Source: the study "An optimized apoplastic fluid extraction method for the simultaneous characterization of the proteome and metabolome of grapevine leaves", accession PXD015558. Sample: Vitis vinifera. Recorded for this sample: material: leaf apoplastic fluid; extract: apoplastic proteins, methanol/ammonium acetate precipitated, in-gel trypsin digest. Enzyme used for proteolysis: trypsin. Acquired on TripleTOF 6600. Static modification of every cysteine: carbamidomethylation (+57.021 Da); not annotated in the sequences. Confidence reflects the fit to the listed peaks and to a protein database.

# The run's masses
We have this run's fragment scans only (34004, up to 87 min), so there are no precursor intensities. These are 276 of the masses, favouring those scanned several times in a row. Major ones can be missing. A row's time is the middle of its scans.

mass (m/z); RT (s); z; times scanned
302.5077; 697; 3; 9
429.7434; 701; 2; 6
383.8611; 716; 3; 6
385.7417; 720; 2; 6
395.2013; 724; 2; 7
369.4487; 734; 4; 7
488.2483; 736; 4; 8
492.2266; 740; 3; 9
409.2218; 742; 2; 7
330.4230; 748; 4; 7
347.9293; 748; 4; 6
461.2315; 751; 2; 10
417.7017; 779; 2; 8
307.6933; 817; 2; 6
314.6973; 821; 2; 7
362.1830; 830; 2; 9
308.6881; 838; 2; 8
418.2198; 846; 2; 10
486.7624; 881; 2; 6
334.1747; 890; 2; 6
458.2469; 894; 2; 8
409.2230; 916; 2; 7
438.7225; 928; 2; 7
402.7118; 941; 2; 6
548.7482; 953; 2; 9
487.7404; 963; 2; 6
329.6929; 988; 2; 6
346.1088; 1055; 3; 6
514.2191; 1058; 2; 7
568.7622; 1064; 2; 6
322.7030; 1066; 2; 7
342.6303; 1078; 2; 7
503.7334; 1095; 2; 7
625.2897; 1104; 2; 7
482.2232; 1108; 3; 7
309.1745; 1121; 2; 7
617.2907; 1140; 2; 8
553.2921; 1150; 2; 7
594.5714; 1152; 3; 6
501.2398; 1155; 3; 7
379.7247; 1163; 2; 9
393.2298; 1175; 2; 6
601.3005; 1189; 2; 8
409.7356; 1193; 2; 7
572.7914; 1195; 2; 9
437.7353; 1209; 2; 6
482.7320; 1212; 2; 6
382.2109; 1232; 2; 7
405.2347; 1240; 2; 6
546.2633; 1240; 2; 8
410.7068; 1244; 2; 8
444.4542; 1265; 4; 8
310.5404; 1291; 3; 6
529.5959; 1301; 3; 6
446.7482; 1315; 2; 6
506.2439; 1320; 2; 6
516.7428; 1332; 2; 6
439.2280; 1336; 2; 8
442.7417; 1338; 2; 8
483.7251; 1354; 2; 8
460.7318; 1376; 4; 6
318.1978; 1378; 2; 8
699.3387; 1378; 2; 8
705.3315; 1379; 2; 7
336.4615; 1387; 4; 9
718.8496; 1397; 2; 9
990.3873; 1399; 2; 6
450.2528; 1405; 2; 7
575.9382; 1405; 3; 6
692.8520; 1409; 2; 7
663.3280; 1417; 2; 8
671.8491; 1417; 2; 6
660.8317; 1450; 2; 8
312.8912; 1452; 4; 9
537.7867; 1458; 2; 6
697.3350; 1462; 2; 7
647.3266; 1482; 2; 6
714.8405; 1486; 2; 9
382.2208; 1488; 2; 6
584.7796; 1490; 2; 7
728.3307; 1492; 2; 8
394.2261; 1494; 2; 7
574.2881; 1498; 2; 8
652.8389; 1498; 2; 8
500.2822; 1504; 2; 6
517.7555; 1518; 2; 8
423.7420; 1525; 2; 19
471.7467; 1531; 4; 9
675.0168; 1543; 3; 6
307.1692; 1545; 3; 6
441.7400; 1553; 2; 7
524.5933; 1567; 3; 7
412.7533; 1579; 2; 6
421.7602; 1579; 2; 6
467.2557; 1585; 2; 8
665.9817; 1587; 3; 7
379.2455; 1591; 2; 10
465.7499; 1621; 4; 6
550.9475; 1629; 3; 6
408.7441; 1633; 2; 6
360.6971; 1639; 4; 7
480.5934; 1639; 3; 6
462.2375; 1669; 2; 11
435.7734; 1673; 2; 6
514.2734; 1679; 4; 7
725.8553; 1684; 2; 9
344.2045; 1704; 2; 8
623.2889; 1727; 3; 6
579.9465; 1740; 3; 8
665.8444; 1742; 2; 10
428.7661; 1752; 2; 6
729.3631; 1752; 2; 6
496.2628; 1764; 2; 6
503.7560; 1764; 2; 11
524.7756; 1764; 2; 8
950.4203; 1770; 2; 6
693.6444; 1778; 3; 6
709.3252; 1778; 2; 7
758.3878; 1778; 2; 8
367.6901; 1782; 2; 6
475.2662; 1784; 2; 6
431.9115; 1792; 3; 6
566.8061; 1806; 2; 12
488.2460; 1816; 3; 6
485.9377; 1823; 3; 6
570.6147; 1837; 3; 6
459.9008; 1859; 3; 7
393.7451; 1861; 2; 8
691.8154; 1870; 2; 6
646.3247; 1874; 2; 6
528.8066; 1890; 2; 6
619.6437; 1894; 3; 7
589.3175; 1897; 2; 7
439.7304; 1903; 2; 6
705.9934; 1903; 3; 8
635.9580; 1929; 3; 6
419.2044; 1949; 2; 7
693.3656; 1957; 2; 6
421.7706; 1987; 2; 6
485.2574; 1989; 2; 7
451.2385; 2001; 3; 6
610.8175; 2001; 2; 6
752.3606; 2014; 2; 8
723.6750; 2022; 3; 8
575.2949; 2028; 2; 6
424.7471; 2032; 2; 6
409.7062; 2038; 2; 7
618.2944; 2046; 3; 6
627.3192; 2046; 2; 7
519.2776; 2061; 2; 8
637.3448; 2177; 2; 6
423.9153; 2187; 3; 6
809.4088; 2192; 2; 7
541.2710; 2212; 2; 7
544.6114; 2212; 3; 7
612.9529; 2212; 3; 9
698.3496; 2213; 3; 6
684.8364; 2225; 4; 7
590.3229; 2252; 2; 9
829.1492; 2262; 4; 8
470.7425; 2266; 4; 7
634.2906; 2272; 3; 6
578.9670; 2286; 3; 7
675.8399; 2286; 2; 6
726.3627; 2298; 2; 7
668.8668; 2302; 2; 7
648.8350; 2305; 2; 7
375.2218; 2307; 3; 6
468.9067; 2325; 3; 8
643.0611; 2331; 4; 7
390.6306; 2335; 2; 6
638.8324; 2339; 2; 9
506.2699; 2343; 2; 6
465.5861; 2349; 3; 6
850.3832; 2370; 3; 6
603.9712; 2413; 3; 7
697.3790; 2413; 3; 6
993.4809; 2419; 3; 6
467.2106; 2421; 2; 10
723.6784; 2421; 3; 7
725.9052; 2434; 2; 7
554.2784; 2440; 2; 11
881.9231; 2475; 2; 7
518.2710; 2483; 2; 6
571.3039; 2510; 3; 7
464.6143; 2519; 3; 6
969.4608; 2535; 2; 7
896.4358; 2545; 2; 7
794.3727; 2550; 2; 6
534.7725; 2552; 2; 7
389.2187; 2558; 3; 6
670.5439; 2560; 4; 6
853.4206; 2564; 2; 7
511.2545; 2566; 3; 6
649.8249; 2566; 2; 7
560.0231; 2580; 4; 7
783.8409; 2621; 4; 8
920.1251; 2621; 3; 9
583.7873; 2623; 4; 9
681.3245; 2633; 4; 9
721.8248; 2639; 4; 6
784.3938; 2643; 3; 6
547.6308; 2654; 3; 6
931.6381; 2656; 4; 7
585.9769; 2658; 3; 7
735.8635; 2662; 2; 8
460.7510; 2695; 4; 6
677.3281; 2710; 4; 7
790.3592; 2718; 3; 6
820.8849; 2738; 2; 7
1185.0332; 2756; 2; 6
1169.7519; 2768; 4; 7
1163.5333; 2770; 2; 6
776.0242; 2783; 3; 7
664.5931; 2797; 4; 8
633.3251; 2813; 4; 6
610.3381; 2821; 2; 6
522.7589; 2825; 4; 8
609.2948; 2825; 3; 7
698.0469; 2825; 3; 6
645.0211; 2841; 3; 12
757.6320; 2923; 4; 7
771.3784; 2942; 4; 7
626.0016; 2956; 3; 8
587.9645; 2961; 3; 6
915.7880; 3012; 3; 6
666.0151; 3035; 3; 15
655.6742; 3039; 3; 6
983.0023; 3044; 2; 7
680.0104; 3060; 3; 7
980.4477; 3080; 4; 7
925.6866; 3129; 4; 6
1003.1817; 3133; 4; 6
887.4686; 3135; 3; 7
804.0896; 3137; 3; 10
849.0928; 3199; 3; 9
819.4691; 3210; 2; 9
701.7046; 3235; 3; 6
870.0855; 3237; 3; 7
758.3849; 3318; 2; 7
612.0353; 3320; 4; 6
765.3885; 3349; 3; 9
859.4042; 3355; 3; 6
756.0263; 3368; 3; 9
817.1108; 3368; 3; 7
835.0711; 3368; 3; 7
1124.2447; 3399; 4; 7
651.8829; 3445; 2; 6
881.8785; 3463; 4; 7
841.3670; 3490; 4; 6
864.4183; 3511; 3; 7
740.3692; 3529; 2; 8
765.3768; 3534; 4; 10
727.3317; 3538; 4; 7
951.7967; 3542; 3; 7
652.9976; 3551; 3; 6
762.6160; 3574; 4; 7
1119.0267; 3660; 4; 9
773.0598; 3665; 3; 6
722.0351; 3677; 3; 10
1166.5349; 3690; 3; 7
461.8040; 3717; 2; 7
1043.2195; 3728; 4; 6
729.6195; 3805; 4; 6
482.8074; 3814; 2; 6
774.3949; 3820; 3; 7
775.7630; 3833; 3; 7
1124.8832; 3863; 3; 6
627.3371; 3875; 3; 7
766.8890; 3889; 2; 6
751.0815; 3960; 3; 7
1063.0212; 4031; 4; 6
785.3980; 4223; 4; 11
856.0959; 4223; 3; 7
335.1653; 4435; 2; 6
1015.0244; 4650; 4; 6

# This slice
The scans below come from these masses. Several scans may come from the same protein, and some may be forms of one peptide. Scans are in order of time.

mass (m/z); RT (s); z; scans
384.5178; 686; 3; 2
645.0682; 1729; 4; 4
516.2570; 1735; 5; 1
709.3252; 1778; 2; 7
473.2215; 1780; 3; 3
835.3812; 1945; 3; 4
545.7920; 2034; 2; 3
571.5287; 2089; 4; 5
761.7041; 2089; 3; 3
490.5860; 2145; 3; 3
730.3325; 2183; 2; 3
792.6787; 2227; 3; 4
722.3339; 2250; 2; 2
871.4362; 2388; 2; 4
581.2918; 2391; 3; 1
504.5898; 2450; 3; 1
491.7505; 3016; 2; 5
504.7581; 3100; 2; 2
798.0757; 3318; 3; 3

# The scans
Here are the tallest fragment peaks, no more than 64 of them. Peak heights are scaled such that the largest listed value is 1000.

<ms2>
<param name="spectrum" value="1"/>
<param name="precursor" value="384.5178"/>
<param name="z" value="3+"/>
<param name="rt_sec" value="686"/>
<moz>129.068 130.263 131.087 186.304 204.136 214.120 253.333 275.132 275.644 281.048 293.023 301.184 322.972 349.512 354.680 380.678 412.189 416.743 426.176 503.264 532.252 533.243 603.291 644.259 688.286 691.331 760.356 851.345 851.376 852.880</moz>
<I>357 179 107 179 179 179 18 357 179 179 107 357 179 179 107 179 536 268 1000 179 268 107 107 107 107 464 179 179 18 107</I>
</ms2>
First choice: [Delta:H(2)C(2)]-HRNDAACPGK (prob. 0.75)
Source protein: Chitinase (chit1b, Q9FS45), if the peptide is right
Peak identities:
- 204.136: y2
- 275.132: b4++
- 301.184: y3
- 426.176: b7++
- 532.252: y5
- 603.291: y6
- 691.331: b6
- 851.345: b7

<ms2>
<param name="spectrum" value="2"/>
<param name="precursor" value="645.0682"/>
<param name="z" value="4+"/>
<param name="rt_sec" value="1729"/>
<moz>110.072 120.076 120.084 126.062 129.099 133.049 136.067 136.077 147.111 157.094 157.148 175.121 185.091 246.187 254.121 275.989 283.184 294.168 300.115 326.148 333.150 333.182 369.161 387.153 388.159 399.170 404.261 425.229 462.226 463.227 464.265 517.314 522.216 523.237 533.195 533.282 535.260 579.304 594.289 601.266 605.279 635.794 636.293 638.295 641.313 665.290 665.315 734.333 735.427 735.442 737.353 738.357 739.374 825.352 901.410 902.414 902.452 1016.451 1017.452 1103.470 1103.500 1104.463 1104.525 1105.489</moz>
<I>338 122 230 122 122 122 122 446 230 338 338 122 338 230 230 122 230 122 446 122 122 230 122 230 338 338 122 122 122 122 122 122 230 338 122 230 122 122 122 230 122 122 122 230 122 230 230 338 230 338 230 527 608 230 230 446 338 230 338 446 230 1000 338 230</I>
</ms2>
First choice: HRNDAACPGKGFYTHEAFISAVK via the M+1 peak (prob. 0.99)
Source protein: Chitinase (chit1b, Q9FS45)
Peak identities:
- 110.072: imm H
- 120.084: imm F
- 136.077: imm Y
- 147.111: y1
- 246.187: y2
- 294.168: b2
- 333.150: b6++
- 404.261: y4
- 517.314: y5
- 523.237: b4
- 533.282: y14+++
- 594.289: b5
- 638.295: b17+++
- 665.315: b6
- 735.442: y7
- 825.352: b7

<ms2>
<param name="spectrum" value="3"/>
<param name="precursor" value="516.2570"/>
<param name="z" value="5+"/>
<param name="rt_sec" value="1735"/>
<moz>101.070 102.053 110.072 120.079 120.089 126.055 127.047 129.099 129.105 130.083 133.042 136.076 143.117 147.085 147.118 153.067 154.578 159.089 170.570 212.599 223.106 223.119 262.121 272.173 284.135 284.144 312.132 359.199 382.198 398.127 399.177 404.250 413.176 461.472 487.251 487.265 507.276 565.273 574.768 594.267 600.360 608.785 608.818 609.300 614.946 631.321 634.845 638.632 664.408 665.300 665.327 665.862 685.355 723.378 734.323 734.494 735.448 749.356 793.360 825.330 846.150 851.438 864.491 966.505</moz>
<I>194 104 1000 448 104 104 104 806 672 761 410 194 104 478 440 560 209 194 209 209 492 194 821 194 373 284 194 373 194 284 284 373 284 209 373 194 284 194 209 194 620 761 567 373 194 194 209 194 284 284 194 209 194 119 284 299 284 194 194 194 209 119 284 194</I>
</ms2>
First choice: HRNDAACPGKGFYTHEAFISAVK via the M+1 peak (prob. 0.90)
Source protein: Chitinase (chit1b, Q9FS45)
Peak identities:
- 102.053: imm E
- 110.072: imm H
- 120.079: imm F
- 129.105: y1-H2O
- 130.083: y1-NH3
- 133.042: imm C(cam)
- 136.076: imm Y
- 147.118: y1
- 262.121: b4++
- 404.250: y4
- 413.176: b7++
- 487.265: internal-PGKGF
- 594.267: b5
- 664.408: y6
- 665.300: b6
- 685.355: y19+++
- 735.448: y7
- 825.330: b7
- 864.491: y8

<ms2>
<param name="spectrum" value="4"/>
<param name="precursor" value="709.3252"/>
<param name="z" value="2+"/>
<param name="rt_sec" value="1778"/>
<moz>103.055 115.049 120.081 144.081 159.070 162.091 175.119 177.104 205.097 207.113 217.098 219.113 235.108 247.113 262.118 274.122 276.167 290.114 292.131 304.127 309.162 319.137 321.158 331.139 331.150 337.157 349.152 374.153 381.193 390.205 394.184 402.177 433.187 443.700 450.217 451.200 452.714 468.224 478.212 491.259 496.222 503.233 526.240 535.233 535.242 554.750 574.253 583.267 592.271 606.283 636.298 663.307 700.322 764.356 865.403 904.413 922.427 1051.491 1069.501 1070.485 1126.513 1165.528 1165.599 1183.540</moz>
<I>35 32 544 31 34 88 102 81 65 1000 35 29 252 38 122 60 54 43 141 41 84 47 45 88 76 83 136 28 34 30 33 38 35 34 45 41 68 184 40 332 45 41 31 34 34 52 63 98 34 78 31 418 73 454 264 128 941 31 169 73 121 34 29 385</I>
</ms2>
First choice: SFGGFGTTGDTNTR (prob. 0.99)
Source protein: Chitinase (chit1b, Q9FS45)
Peak identities:
- 115.049: internal-GG
- 120.081: imm F
- 175.119: y1
- 177.104: internal-FG-CO
- 205.097: internal-FG
- 207.113: a2
- 217.098: b2-H2O
- 235.108: b2
- 262.118: internal-FGG
- 274.122: b3-H2O
- 276.167: y2
- 292.131: b3
- 319.137: internal-GGFG
- 321.158: a4
- 331.139: b4-H2O
- 349.152: b4
- 390.205: y3
- 452.714: y9-H2O++
- 468.224: a5
- 478.212: b5-H2O
- 491.259: y4
- 496.222: b5
- 526.240: y10-H2O++
- 535.233: b6-H2O
- 554.750: y11-H2O++
- 583.267: y12-H2O++
- 592.271: y12++
- 606.283: y5
- 663.307: y6
- 700.322: precursor-H2O++
- 764.356: y7
- 865.403: y8
- 904.413: y9-H2O
- 922.427: y9
- 1051.491: y10-H2O
- 1069.501: y10
- 1126.513: y11
- 1165.528: y12-H2O
- 1183.540: y12

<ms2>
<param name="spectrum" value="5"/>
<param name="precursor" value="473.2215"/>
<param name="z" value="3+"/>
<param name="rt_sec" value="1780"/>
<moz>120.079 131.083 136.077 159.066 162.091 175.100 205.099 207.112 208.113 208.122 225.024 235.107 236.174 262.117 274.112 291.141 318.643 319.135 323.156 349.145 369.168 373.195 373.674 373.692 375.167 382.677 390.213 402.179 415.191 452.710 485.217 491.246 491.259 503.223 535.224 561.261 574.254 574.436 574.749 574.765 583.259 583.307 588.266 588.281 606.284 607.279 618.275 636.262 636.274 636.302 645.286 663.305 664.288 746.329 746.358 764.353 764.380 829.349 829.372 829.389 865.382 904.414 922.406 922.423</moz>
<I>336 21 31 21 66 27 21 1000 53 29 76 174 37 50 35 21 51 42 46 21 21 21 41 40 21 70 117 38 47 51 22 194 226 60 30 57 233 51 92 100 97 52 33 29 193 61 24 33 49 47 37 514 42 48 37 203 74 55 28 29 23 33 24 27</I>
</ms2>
The same neutral mass as scan 4, in a different charge state and at about the same time. The peaks in common include scan 4's b2, b4, y3, y4, y5, y6, y7 and y9.
First choice: SFGGFGTTGDTNTR (prob. 0.90)
Source protein: Chitinase (chit1b, Q9FS45)
Peak identities:
- 120.079: imm F
- 205.099: internal-FG
- 207.112: a2
- 208.113: a2 M+1
- 235.107: b2
- 262.117: internal-FGG
- 319.135: internal-GGFG
- 323.156: y6-H2O++
- 349.145: b4
- 373.674: y7-H2O++
- 382.677: y7++
- 390.213: y3
- 452.710: y9-H2O++
- 491.259: y4
- 535.224: b6-H2O
- 583.259: y12-H2O++
- 588.266: y5-H2O
- 606.284: y5
- 607.279: y5 M+1
- 636.274: b7-H2O
- 645.286: y6-H2O
- 663.305: y6
- 746.329: y7-H2O
- 764.353: y7
- 904.414: y9-H2O
- 922.423: y9

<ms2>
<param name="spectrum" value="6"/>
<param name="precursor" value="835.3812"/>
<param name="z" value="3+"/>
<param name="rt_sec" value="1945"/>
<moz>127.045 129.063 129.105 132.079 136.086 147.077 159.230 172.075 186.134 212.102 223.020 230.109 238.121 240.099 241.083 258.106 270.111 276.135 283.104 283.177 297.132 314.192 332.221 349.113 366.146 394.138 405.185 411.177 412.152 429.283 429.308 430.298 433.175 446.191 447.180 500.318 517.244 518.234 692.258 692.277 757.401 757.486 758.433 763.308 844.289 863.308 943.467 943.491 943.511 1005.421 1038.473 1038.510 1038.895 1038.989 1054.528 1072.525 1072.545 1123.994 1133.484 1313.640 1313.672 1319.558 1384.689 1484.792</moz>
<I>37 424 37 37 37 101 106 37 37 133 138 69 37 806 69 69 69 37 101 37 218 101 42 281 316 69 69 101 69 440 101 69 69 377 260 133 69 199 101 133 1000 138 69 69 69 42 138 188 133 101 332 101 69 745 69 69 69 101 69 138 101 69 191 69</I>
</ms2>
First choice: EQGNPGDYCVANQQWPCAPGKK (prob. 0.90)
Source protein: Chitinase (chit1b, Q9FS45)
Peak identities:
- 129.105: y1-H2O
- 230.109: a2
- 240.099: b2-H2O
- 241.083: b2-NH3
- 258.106: b2
- 270.111: internal-PGD
- 283.177: internal-PGK
- 332.221: y3
- 412.152: b4-NH3
- 429.283: y4
- 433.175: internal-PGDY
- 500.318: y5
- 692.277: internal-PGDYCV
- 757.401: y7
- 844.289: b8-NH3
- 943.491: y8
- 1038.473: y18++
- 1038.989: y18++ M+1
- 1054.528: y9-NH3
- 1123.994: y20++
- 1313.640: y11
- 1384.689: y12

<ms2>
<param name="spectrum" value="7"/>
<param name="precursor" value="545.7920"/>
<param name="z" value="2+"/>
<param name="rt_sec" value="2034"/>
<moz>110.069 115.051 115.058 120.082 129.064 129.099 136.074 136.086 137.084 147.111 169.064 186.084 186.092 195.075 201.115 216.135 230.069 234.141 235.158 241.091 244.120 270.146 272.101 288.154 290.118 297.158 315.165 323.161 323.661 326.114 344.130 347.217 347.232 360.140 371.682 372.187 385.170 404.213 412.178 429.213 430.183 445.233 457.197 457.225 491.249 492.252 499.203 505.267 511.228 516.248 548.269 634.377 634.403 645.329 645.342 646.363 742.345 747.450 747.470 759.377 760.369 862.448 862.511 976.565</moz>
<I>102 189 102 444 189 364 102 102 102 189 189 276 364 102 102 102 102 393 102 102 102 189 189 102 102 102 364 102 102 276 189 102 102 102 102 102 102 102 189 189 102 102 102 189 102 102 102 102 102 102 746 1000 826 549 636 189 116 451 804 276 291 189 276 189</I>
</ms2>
First choice: GGGGDISSLISK (prob. 0.99)
Source protein: Chitinase (chit1b, Q9FS45)
Peak identities:
- 115.051: b2
- 147.111: y1
- 216.135: y2-H2O
- 234.141: y2
- 270.146: internal-ISS-H2O
- 288.154: internal-ISS
- 326.114: b5-H2O
- 344.130: b5
- 347.232: y3
- 429.213: a6
- 457.197: b6
- 634.377: y6
- 747.470: y7
- 862.511: y8
- 976.565: y10

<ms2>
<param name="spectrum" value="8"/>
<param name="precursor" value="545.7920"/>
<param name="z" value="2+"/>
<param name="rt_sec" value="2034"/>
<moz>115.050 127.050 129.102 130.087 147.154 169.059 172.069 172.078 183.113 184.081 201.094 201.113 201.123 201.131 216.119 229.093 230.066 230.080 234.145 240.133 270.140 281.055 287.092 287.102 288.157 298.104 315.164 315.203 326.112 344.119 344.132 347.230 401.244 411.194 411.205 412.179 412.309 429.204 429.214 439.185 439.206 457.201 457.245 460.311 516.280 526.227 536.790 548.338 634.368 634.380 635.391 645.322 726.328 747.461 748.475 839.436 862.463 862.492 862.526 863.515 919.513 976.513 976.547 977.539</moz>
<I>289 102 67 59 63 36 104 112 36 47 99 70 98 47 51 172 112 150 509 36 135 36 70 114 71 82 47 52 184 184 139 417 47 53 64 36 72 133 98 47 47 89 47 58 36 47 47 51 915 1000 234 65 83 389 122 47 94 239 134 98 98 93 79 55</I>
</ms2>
The same precursor as scan 7 and at about the same time. Recurring here: scan 7's b2, b6, y2, y3, y6, y7, y8 and y10.
First choice: GGGGDISSLISK (prob. 0.99)
Source protein: Chitinase (chit1b, Q9FS45)
Peak identities:
- 115.050: b2
- 129.102: y1-H2O
- 130.087: y1-NH3
- 172.069: b3
- 183.113: internal-IS-H2O
- 201.094: a4
- 201.123: internal-IS
- 229.093: b4
- 230.080: internal-GGD
- 234.145: y2
- 270.140: internal-ISS-H2O
- 287.102: internal-GGGD
- 288.157: internal-ISS
- 326.112: b5-H2O
- 344.119: b5
- 347.230: y3
- 401.244: internal-ISSL
- 429.214: a6
- 439.185: b6-H2O
- 457.201: b6
- 460.311: y4
- 526.227: b7-H2O
- 536.790: precursor-H2O++
- 634.380: y6
- 635.391: y6 M+1
- 726.328: b9-H2O
- 747.461: y7
- 748.475: y7 M+1
- 839.436: b10-H2O
- 862.492: y8
- 919.513: y9
- 976.547: y10
- 977.539: y10 M+1

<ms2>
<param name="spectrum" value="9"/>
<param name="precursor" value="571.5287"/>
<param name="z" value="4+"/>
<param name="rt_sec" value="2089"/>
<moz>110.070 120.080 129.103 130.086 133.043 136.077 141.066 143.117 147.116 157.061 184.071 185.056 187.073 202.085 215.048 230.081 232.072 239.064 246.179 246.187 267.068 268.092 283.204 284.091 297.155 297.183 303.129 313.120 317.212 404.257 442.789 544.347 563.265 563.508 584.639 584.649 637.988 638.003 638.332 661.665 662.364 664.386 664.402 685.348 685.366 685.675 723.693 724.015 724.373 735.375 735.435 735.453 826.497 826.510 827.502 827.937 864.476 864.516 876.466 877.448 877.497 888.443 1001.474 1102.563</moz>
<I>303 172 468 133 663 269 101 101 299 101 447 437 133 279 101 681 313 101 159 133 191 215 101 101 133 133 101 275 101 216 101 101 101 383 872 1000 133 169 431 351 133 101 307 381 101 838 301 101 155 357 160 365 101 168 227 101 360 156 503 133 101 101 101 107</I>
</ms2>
First choice: NDAACPGKGFYTHEAFISAVK (prob. 0.99)
Source protein: Chitinase (chit1b, Q9FS45)
Peak identities:
- 110.070: imm H
- 120.080: imm F
- 129.103: y1-H2O
- 130.086: y1-NH3
- 133.043: imm C(cam)
- 136.077: imm Y
- 147.116: y1
- 187.073: internal-DA
- 202.085: a2
- 230.081: b2
- 232.072: internal-AC
- 246.179: y2
- 284.091: b3-NH3
- 317.212: y3
- 404.257: y4
- 584.639: y16+++
- 637.988: y17+++
- 661.665: y18+++
- 664.402: y6
- 685.348: y19+++
- 685.675: y19+++ M+1
- 723.693: y20+++
- 735.375: y13++
- 735.435: y7
- 827.937: y15++
- 864.476: y8
- 876.466: y16++
- 1102.563: y10

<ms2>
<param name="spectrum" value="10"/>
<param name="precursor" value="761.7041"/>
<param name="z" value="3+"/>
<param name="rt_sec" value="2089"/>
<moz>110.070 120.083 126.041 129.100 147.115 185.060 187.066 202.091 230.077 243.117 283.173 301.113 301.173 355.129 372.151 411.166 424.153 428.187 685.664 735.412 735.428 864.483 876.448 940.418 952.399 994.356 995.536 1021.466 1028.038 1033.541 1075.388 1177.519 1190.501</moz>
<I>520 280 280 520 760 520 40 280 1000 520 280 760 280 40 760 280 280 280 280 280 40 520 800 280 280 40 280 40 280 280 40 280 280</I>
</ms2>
Same neutral mass as scan 9, at another charge and at about the same time. Shared peaks include that scan's b2, y1, y7, y8 and y16++.
First choice: NDAACPGKGFYTHEAFISAVK (prob. 0.90)
Source protein: Chitinase (chit1b, Q9FS45)
Peak identities:
- 110.070: imm H
- 120.083: imm F
- 129.100: y1-H2O
- 147.115: y1
- 230.077: b2
- 283.173: internal-PGK
- 301.113: b3
- 355.129: b4-NH3
- 372.151: b4
- 735.428: y7
- 864.483: y8
- 876.448: y16++
- 940.418: b17++

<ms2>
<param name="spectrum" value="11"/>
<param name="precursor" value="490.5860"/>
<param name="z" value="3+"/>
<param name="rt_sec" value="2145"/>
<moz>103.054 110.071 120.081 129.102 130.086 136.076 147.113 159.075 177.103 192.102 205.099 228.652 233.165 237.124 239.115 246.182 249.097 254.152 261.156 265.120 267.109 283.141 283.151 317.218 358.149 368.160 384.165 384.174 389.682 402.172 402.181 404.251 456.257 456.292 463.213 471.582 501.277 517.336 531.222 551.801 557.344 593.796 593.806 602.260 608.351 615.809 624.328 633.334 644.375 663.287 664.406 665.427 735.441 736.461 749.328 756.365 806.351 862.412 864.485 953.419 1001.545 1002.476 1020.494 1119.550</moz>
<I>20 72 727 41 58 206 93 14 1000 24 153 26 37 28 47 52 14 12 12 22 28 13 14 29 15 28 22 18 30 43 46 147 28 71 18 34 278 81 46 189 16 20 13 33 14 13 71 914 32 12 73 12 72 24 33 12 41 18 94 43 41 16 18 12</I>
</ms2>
Compared with scan 9, this peptide measures about 813.35 Da lighter. The peaks in common include scan 9's y1, y2, y3, y4, y6, y7 and y8.
First choice: GFYTHEAFISAVK (prob. 0.99)
Source protein: Chitinase (chit1b, Q9FS45)
Peak identities:
- 110.071: imm H
- 120.081: imm F
- 129.102: y1-H2O
- 130.086: y1-NH3
- 136.076: imm Y
- 147.113: y1
- 159.075: internal-SA
- 177.103: a2
- 205.099: b2
- 233.165: internal-FI-CO
- 237.124: internal-YT-CO
- 239.115: internal-TH
- 246.182: y2
- 249.097: internal-HE-H2O
- 261.156: internal-FI
- 265.120: internal-YT
- 267.109: internal-HE
- 317.218: y3
- 368.160: b3
- 384.165: internal-YTH-H2O
- 402.181: internal-YTH
- 404.251: y4
- 471.582: y12+++
- 501.277: y9++
- 517.336: y5
- 531.222: internal-YTHE
- 551.801: y10++
- 624.328: y11-H2O++
- 633.334: y11++
- 664.406: y6
- 735.441: y7
- 806.351: b7
- 864.485: y8
- 953.419: b8
- 1001.545: y9

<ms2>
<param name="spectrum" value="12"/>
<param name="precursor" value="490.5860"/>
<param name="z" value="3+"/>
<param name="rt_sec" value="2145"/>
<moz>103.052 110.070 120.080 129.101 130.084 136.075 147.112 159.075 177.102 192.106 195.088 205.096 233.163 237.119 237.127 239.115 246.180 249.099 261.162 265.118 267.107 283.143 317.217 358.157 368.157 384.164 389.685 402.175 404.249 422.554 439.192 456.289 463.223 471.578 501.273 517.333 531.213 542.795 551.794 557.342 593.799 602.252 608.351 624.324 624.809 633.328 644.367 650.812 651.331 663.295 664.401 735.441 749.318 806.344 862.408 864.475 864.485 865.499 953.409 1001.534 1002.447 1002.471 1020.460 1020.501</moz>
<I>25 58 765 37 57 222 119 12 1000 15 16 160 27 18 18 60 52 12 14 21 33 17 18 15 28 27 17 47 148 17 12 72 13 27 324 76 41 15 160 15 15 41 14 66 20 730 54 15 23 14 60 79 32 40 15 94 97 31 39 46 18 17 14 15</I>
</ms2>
Same precursor as scan 11 and at about the same time. Shared peaks include scan 11's y6, y7, y8, y9, y9++, y10++, y11++ and y12+++.
First choice: GFYTHEAFISAVK (prob. 0.99)
Source protein: Chitinase (chit1b, Q9FS45)
Peak identities:
- 110.070: imm H
- 120.080: imm F
- 129.101: y1-H2O
- 130.084: y1-NH3
- 136.075: imm Y
- 147.112: y1
- 159.075: internal-SA
- 177.102: a2
- 205.096: b2
- 233.163: internal-FI-CO
- 237.119: internal-YT-CO
- 239.115: internal-TH
- 246.180: y2
- 249.099: internal-HE-H2O
- 261.162: internal-FI
- 265.118: internal-YT
- 267.107: internal-HE
- 317.217: y3
- 368.157: b3
- 384.164: internal-YTH-H2O
- 402.175: internal-YTH
- 404.249: y4
- 422.554: y11+++
- 439.192: internal-THEA
- 471.578: y12+++
- 501.273: y9++
- 517.333: y5
- 531.213: internal-YTHE
- 542.795: y10-H2O++
- 551.794: y10++
- 624.324: y11-H2O++
- 624.809: y11-NH3++
- 633.328: y11++
- 664.401: y6
- 735.441: y7
- 806.344: b7
- 864.485: y8
- 865.499: y8 M+1
- 953.409: b8
- 1001.534: y9

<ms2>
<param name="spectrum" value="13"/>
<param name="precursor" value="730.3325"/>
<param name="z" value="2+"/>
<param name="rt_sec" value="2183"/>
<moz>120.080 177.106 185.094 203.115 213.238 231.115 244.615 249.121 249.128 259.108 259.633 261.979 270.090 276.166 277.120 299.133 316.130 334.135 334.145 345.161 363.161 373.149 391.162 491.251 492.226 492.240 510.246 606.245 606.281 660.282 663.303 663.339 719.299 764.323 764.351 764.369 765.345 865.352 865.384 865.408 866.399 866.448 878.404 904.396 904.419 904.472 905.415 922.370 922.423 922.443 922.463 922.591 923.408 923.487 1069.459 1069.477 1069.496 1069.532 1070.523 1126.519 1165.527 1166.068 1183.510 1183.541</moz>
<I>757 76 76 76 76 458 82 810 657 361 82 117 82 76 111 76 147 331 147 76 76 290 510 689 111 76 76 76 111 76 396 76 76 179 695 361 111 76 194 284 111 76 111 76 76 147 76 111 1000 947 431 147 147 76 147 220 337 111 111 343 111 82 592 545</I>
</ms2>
Against scan 5, the neutral mass is about 42.01 Da heavier. Shared peaks include scan 5's y4, y5, y6, y7 and y9. Shifted by that mass: scan 5's b2 to 277.120, b4 to 391.162.
First choice: [Acetyl]-SFGGFGTTGDTNTR (prob. 0.80)
Source protein: Chitinase (chit1b, Q9FS45), if the peptide is right
Peak identities:
- 120.080: imm F
- 249.121: a2
- 259.108: b2-H2O
- 276.166: y2
- 277.120: b2
- 316.130: b3-H2O
- 334.135: b3
- 363.161: a4
- 373.149: b4-H2O
- 391.162: b4
- 491.251: y4
- 606.281: y5
- 663.303: y6
- 764.351: y7
- 765.345: y7 M+1
- 865.408: y8
- 866.399: y8 M+1
- 904.419: y9-H2O
- 905.415: y9-NH3
- 922.423: y9
- 1069.496: y10
- 1126.519: y11
- 1165.527: y12-H2O
- 1183.541: y12

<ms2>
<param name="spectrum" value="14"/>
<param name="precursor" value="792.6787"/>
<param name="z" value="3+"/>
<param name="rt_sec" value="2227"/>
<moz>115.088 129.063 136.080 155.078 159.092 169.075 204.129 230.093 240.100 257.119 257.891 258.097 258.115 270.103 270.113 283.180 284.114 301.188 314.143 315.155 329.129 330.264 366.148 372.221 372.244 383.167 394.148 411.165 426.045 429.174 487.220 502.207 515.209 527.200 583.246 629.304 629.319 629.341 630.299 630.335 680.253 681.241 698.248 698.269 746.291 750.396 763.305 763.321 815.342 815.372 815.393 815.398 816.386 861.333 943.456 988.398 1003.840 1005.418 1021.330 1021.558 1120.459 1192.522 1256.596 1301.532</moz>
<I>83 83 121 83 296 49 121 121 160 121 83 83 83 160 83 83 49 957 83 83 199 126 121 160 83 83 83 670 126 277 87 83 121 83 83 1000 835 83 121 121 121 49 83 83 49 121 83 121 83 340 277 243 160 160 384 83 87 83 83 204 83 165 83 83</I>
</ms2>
Compared with scan 6, this peptide measures about 128.11 Da lighter. Moved by the same mass: that scan's y7 to 629.304 (y6 here), y8 to 815.393 (y7 here), y12 to 1256.596 (y11 here).
First choice: EQGNPGDYCVANQQWPCAPGK (prob. 0.99)
Source protein: Chitinase (chit1b, Q9FS45)
Peak identities:
- 155.078: internal-PG
- 159.092: imm W
- 204.129: y2
- 240.100: b2-H2O
- 257.119: internal-QQ
- 258.115: b2
- 270.113: internal-PGD
- 283.180: y3-H2O
- 301.188: y3
- 314.143: internal-ANQ
- 315.155: y6++
- 329.129: internal-PCA
- 372.221: y4
- 411.165: b4-H2O
- 429.174: b4
- 515.209: y5-NH3
- 583.246: b6
- 629.304: y6
- 630.299: y6 M+1
- 680.253: b7-H2O
- 681.241: b7-NH3
- 698.269: b7
- 815.393: y7
- 816.386: y7 M+1
- 861.333: b8
- 943.456: y8
- 1021.330: b9
- 1120.459: b10
- 1256.596: y11

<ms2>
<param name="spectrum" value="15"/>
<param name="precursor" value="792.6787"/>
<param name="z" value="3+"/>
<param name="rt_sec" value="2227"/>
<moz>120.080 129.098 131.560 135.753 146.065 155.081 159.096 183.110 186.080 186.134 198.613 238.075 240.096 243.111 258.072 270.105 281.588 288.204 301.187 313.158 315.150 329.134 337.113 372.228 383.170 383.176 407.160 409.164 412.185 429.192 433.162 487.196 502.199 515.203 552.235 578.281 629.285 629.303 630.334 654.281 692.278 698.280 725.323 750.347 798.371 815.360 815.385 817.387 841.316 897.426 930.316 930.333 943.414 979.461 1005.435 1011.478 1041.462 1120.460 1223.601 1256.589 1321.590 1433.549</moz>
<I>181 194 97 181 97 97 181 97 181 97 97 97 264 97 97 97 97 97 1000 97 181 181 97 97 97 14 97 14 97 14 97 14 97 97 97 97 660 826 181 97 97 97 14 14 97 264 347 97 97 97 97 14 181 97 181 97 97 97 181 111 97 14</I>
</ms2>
The same precursor as scan 14 and at about the same time. Shared peaks include scan 14's b7, b10, y3, y4, y6, y6++, y7 and y11.
First choice: EQGNPGDYCVANQQWPCAPGK (prob. 0.90)
Source protein: Chitinase (chit1b, Q9FS45)
Peak identities:
- 240.096: b2-H2O
- 270.105: internal-PGD
- 301.187: y3
- 315.150: y6++
- 372.228: y4
- 515.203: internal-WPCA
- 629.303: y6
- 692.278: internal-PGDYCV
- 698.280: b7
- 798.371: y7-NH3
- 815.385: y7
- 897.426: y15++
- 943.414: y8
- 1120.460: b10
- 1256.589: y11
- 1433.549: b13

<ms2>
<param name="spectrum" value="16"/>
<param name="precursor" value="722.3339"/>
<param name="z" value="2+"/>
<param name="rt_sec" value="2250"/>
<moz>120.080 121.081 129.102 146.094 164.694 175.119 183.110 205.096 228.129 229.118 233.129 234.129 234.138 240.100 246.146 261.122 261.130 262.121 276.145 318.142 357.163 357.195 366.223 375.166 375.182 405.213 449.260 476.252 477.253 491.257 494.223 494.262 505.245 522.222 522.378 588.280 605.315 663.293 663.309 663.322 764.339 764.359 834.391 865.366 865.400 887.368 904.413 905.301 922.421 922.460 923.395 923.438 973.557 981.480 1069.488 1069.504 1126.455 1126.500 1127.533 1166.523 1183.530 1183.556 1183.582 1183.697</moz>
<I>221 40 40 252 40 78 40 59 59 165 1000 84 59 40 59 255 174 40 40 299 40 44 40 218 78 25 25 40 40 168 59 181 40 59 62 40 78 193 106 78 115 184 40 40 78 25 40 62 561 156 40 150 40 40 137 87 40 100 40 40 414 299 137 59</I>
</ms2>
Against scan 5, the neutral mass is about 26.01 Da heavier. Shared peaks include that scan's y4, y6, y7 and y9. Shifted by that mass: scan 5's b2 to 261.122.
First choice: [Delta:H(2)C(2)]-SFGGFGTTGDTNTR (prob. 0.70)
Source protein: Chitinase (chit1b, Q9FS45), if the peptide is right
Peak identities:
- 120.080: imm F
- 121.081: imm F M+1
- 175.119: y1
- 205.096: internal-FG
- 233.129: a2
- 234.129: a2 M+1
- 261.122: b2
- 262.121: internal-FGG
- 318.142: b3
- 375.166: b4
- 491.257: y4
- 588.280: y5-H2O
- 663.309: y6
- 764.359: y7
- 865.400: y8
- 904.413: y9-H2O
- 922.421: y9
- 923.438: y9 M+1
- 1069.488: y10
- 1126.500: y11
- 1166.523: y12-NH3
- 1183.530: y12

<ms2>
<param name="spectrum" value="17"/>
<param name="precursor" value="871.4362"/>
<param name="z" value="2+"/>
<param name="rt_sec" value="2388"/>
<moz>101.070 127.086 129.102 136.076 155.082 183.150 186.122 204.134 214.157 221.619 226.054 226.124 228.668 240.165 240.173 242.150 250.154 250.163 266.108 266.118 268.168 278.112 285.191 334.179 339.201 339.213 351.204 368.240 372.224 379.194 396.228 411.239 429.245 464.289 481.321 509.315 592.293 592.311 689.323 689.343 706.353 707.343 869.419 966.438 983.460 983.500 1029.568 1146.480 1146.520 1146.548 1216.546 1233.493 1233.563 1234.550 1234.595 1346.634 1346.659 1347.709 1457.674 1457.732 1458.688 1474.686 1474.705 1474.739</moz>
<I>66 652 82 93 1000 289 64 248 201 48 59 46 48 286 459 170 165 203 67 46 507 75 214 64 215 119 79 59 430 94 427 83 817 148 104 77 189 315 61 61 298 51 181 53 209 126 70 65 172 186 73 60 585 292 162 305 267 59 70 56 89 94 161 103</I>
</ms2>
First choice: GPIQISYNYNYGPAGK (prob. 0.99)
Source protein: Chitinase (chit1b, Q9FS45)
Peak identities:
- 101.070: imm Q
- 127.086: a2
- 129.102: y1-H2O
- 136.076: imm Y
- 155.082: b2
- 186.122: y2-H2O
- 204.134: y2
- 214.157: internal-IQ-CO
- 226.124: internal-GPA
- 240.173: a3
- 242.150: internal-IQ
- 250.154: b3-H2O
- 268.168: b3
- 278.112: internal-YN
- 339.201: internal-PIQ
- 372.224: y4
- 379.194: b4-NH3
- 396.228: b4
- 429.245: y5
- 481.321: a5
- 509.315: b5
- 592.311: y6
- 689.323: y7-NH3
- 706.353: y7
- 869.419: y8
- 966.438: y9-NH3
- 983.460: y9
- 1146.520: y10
- 1216.546: y11-NH3
- 1233.563: y11
- 1234.550: y11 M+1
- 1346.634: y12
- 1457.674: y13-NH3
- 1458.688: y13-NH3 M+1
- 1474.705: y13

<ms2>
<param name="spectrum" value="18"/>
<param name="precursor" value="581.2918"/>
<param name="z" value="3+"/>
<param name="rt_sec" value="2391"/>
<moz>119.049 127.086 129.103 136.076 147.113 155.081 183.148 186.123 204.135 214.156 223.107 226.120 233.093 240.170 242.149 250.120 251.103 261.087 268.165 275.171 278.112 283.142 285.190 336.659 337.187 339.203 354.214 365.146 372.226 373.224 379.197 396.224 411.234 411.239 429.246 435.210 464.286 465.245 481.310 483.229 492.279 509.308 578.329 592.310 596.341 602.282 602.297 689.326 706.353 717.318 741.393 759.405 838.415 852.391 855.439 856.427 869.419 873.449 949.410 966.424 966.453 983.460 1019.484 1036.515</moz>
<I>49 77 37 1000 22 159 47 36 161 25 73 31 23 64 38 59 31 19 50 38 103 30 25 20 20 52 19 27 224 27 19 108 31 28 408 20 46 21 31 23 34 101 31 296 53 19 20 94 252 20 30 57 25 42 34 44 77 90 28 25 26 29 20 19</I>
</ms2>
Same neutral mass as scan 17, at another charge and at about the same time. Shared peaks include that scan's b5, y2, y4, y5, y6, y7, y8 and y9.
First choice: GPIQISYNYNYGPAGK (prob. 0.99)
Source protein: Chitinase (chit1b, Q9FS45)
Peak identities:
- 127.086: a2
- 129.103: y1-H2O
- 136.076: imm Y
- 147.113: y1
- 155.081: b2
- 186.123: y2-H2O
- 204.135: y2
- 214.156: internal-IQ-CO
- 223.107: internal-SY-CO
- 226.120: internal-GPA
- 233.093: internal-SY-H2O
- 240.170: a3
- 242.149: internal-IQ
- 250.120: internal-YN-CO
- 251.103: internal-SY
- 268.165: b3
- 275.171: y3
- 278.112: internal-YN
- 283.142: internal-GPAG
- 339.203: internal-PIQ
- 354.214: y4-H2O
- 365.146: internal-SYN
- 372.226: y4
- 373.224: y4 M+1
- 379.197: b4-NH3
- 396.224: b4
- 429.246: y5
- 435.210: y8++
- 481.310: a5
- 492.279: b5-NH3
- 509.308: b5
- 578.329: b6-H2O
- 592.310: y6
- 596.341: b6
- 689.326: y7-NH3
- 706.353: y7
- 741.393: b7-H2O
- 759.405: b7
- 852.391: y8-NH3
- 855.439: b8-H2O
- 856.427: b8-NH3
- 869.419: y8
- 873.449: b8
- 966.424: y9-NH3
- 983.460: y9
- 1019.484: b9-NH3
- 1036.515: b9

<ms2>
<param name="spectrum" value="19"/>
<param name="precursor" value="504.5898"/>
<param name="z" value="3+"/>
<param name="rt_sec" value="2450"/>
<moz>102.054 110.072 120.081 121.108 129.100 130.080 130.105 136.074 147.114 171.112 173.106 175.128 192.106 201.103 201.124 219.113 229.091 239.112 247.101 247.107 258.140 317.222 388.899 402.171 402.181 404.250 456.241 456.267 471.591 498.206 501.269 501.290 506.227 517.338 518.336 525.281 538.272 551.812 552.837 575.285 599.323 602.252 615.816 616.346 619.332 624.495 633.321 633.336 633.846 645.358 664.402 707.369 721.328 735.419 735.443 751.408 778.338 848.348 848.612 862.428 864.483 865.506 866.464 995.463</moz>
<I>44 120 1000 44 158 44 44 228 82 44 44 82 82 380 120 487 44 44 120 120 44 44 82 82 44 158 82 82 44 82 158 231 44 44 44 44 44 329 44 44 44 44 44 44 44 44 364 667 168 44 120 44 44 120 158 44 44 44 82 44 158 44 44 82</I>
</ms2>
Against scan 11, this peptide measures about 42.01 Da heavier. The peaks in common include scan 11's y4, y5, y6, y7, y8, y9++, y10++ and y11++. Shifted by that mass: scan 11's b2 to 247.107, b7 to 848.348.
First choice: [Acetyl]-GFYTHEAFISAVK (prob. 0.80)
Source protein: Chitinase (chit1b, Q9FS45), if the peptide is right
Peak identities:
- 102.054: imm E
- 110.072: imm H
- 120.081: imm F
- 129.100: y1-H2O
- 130.105: y1-H2O M+1
- 136.074: imm Y
- 147.114: y1
- 171.112: internal-AV
- 201.124: internal-IS
- 219.113: a2
- 229.091: b2-H2O
- 239.112: internal-TH
- 247.107: b2
- 317.222: y3
- 402.181: internal-YTH
- 404.250: y4
- 498.206: b8++
- 501.269: y9++
- 517.338: y5
- 551.812: y10++
- 633.336: y11++
- 633.846: y11++ M+1
- 664.402: y6
- 735.443: y7
- 848.348: b7
- 864.483: y8
- 995.463: b8

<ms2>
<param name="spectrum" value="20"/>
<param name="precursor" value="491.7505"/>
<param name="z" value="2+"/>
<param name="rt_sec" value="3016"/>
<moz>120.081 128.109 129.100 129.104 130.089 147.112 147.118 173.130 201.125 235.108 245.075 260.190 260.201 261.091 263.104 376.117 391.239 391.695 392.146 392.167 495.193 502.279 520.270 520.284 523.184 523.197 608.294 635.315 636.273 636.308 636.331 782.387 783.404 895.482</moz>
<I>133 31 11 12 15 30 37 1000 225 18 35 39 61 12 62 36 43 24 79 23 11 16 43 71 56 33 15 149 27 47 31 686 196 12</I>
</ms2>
First choice: SLFDEMLK (prob. 0.99)
Source protein: Chitinase (chit1b, Q9FS45)
Peak identities:
- 120.081: imm F
- 129.104: y1-H2O
- 130.089: y1-NH3
- 147.112: y1
- 173.130: a2
- 201.125: b2
- 235.108: internal-FD-CO
- 245.075: internal-DE
- 260.201: y2
- 261.091: internal-EM
- 263.104: internal-FD
- 376.117: internal-DEM
- 391.239: y3
- 391.695: y6++
- 392.146: internal-FDE
- 502.279: y4-H2O
- 520.284: y4
- 523.197: internal-FDEM
- 635.315: y5
- 636.308: y5 M+1
- 782.387: y6
- 895.482: y7

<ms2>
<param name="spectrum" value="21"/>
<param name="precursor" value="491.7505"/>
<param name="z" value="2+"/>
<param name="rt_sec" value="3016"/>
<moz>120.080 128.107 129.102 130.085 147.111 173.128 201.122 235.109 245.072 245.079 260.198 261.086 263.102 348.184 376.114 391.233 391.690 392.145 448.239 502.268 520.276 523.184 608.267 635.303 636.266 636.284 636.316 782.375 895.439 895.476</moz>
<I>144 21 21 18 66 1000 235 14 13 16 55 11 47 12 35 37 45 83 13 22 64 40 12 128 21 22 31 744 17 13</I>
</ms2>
The same precursor as scan 20 and at about the same time. Recurring here: that scan's y1, y2, y3, y4, y5, y6, y6++ and y7.
First choice: SLFDEMLK (prob. 0.99)
Source protein: Chitinase (chit1b, Q9FS45)
Peak identities:
- 120.080: imm F
- 129.102: y1-H2O
- 130.085: y1-NH3
- 147.111: y1
- 173.128: a2
- 201.122: b2
- 235.109: internal-FD-CO
- 245.079: internal-DE
- 260.198: y2
- 261.086: internal-EM
- 263.102: internal-FD
- 348.184: b3
- 376.114: internal-DEM
- 391.233: y3
- 391.690: y6++
- 392.145: internal-FDE
- 448.239: y7++
- 502.268: y4-H2O
- 520.276: y4
- 523.184: internal-FDEM
- 635.303: y5
- 636.316: y5 M+1
- 782.375: y6
- 895.476: y7

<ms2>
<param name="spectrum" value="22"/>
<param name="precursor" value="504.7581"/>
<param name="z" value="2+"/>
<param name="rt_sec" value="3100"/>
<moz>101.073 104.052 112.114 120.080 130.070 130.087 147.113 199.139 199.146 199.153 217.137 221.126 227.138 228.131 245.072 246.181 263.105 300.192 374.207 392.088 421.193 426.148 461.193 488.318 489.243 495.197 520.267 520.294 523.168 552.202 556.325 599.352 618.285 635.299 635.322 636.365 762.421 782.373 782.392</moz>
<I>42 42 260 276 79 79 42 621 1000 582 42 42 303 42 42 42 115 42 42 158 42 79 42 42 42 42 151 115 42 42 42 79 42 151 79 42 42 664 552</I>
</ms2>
Against scan 20, this peptide measures about 26.02 Da heavier. The peaks in common include that scan's y1 and y6. Moved by the same mass: that scan's b2 to 227.138.
First choice: [Delta:H(2)C(2)]-SLFDEMLK (prob. 0.80)
Source protein: Chitinase (chit1b, Q9FS45), if the peptide is right
Peak identities:
- 104.052: imm M
- 120.080: imm F
- 130.087: y1-NH3
- 147.113: y1
- 199.146: a2
- 227.138: b2
- 245.072: internal-DE
- 263.105: internal-FD
- 374.207: b3
- 489.243: b4
- 520.267: y4
- 618.285: b5
- 635.299: y5
- 782.373: y6

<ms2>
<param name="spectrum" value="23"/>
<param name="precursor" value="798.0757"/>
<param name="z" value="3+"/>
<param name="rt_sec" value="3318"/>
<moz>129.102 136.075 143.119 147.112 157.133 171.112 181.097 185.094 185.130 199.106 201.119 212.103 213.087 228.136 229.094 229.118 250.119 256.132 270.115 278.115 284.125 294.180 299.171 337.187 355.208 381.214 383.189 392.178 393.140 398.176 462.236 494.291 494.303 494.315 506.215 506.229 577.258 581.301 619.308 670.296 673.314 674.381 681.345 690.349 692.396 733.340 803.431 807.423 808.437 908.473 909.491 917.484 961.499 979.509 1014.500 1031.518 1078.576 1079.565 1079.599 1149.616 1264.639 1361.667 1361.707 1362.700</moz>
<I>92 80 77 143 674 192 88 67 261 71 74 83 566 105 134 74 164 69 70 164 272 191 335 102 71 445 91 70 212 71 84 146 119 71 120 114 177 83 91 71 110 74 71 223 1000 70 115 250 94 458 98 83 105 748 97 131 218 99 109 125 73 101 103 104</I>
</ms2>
First choice: AINYDLLNNPDAVATDPTISFK (prob. 0.99)
Source protein: Chitinase (chit1b, Q9FS45)
Peak identities:
- 129.102: y1-H2O
- 136.075: imm Y
- 143.119: internal-AV-CO
- 147.112: y1
- 157.133: a2
- 171.112: internal-AV
- 181.097: internal-PT-H2O
- 185.094: internal-PD-CO
- 185.130: b2
- 199.106: internal-PT
- 201.119: internal-IS
- 212.103: internal-NP
- 213.087: internal-PD
- 228.136: internal-IN
- 229.094: internal-NN
- 229.118: internal-DL
- 250.119: internal-NY-CO
- 278.115: internal-NY
- 284.125: internal-PDA
- 294.180: y2
- 299.171: b3
- 381.214: y3
- 383.189: internal-PDAV
- 392.178: internal-YDL
- 393.140: internal-NYD
- 462.236: b4
- 494.303: y4
- 506.229: internal-INYD
- 577.258: b5
- 673.314: b6-NH3
- 674.381: y6-H2O
- 681.345: y13++
- 690.349: b6
- 692.396: y6
- 803.431: b7
- 807.423: y7
- 808.437: y7 M+1
- 908.473: y8
- 909.491: y8 M+1
- 917.484: b8
- 961.499: y9-H2O
- 979.509: y9
- 1014.500: b9-NH3
- 1031.518: b9
- 1078.576: y10
- 1079.565: y10 M+1
- 1149.616: y11
- 1264.639: y12
- 1361.707: y13
- 1362.700: y13 M+1

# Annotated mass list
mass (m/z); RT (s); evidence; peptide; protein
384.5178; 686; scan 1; [Delta:H(2)C(2)]-HRNDAACPGK (uncertain); chit1b, if the peptide is right
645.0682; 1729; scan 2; HRNDAACPGKGFYTHEAFISAVK via the M+1 peak; chit1b
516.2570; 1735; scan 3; HRNDAACPGKGFYTHEAFISAVK via the M+1 peak; chit1b
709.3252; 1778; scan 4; SFGGFGTTGDTNTR; chit1b
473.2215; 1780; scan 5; SFGGFGTTGDTNTR; chit1b
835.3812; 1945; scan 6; EQGNPGDYCVANQQWPCAPGKK; chit1b
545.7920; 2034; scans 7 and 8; GGGGDISSLISK; chit1b
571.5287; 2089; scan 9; NDAACPGKGFYTHEAFISAVK; chit1b
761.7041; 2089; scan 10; NDAACPGKGFYTHEAFISAVK; chit1b
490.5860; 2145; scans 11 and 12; GFYTHEAFISAVK; chit1b
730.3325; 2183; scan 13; [Acetyl]-SFGGFGTTGDTNTR (uncertain); chit1b, if the peptide is right
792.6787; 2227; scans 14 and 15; EQGNPGDYCVANQQWPCAPGK; chit1b
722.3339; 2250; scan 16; [Delta:H(2)C(2)]-SFGGFGTTGDTNTR (uncertain); chit1b, if the peptide is right
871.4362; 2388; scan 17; GPIQISYNYNYGPAGK; chit1b
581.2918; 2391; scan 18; GPIQISYNYNYGPAGK; chit1b
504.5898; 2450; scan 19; [Acetyl]-GFYTHEAFISAVK (uncertain); chit1b, if the peptide is right
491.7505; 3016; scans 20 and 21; SLFDEMLK; chit1b
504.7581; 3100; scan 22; [Delta:H(2)C(2)]-SLFDEMLK (uncertain); chit1b, if the peptide is right
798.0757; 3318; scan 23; AINYDLLNNPDAVATDPTISFK; chit1b

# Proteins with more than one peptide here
- Scans 2, 3, 4, 5, 6, 7, 8, 9, 10, 11, 12, 14, 15, 17, 18, 20, 21 and 23: 10 peptides of Chitinase (chit1b, Q9FS45). These scans cover residues 79-135, 171-192 and 197-234 of its 325 residues. Scans 1, 13, 16, 19 and 22 may belong here too.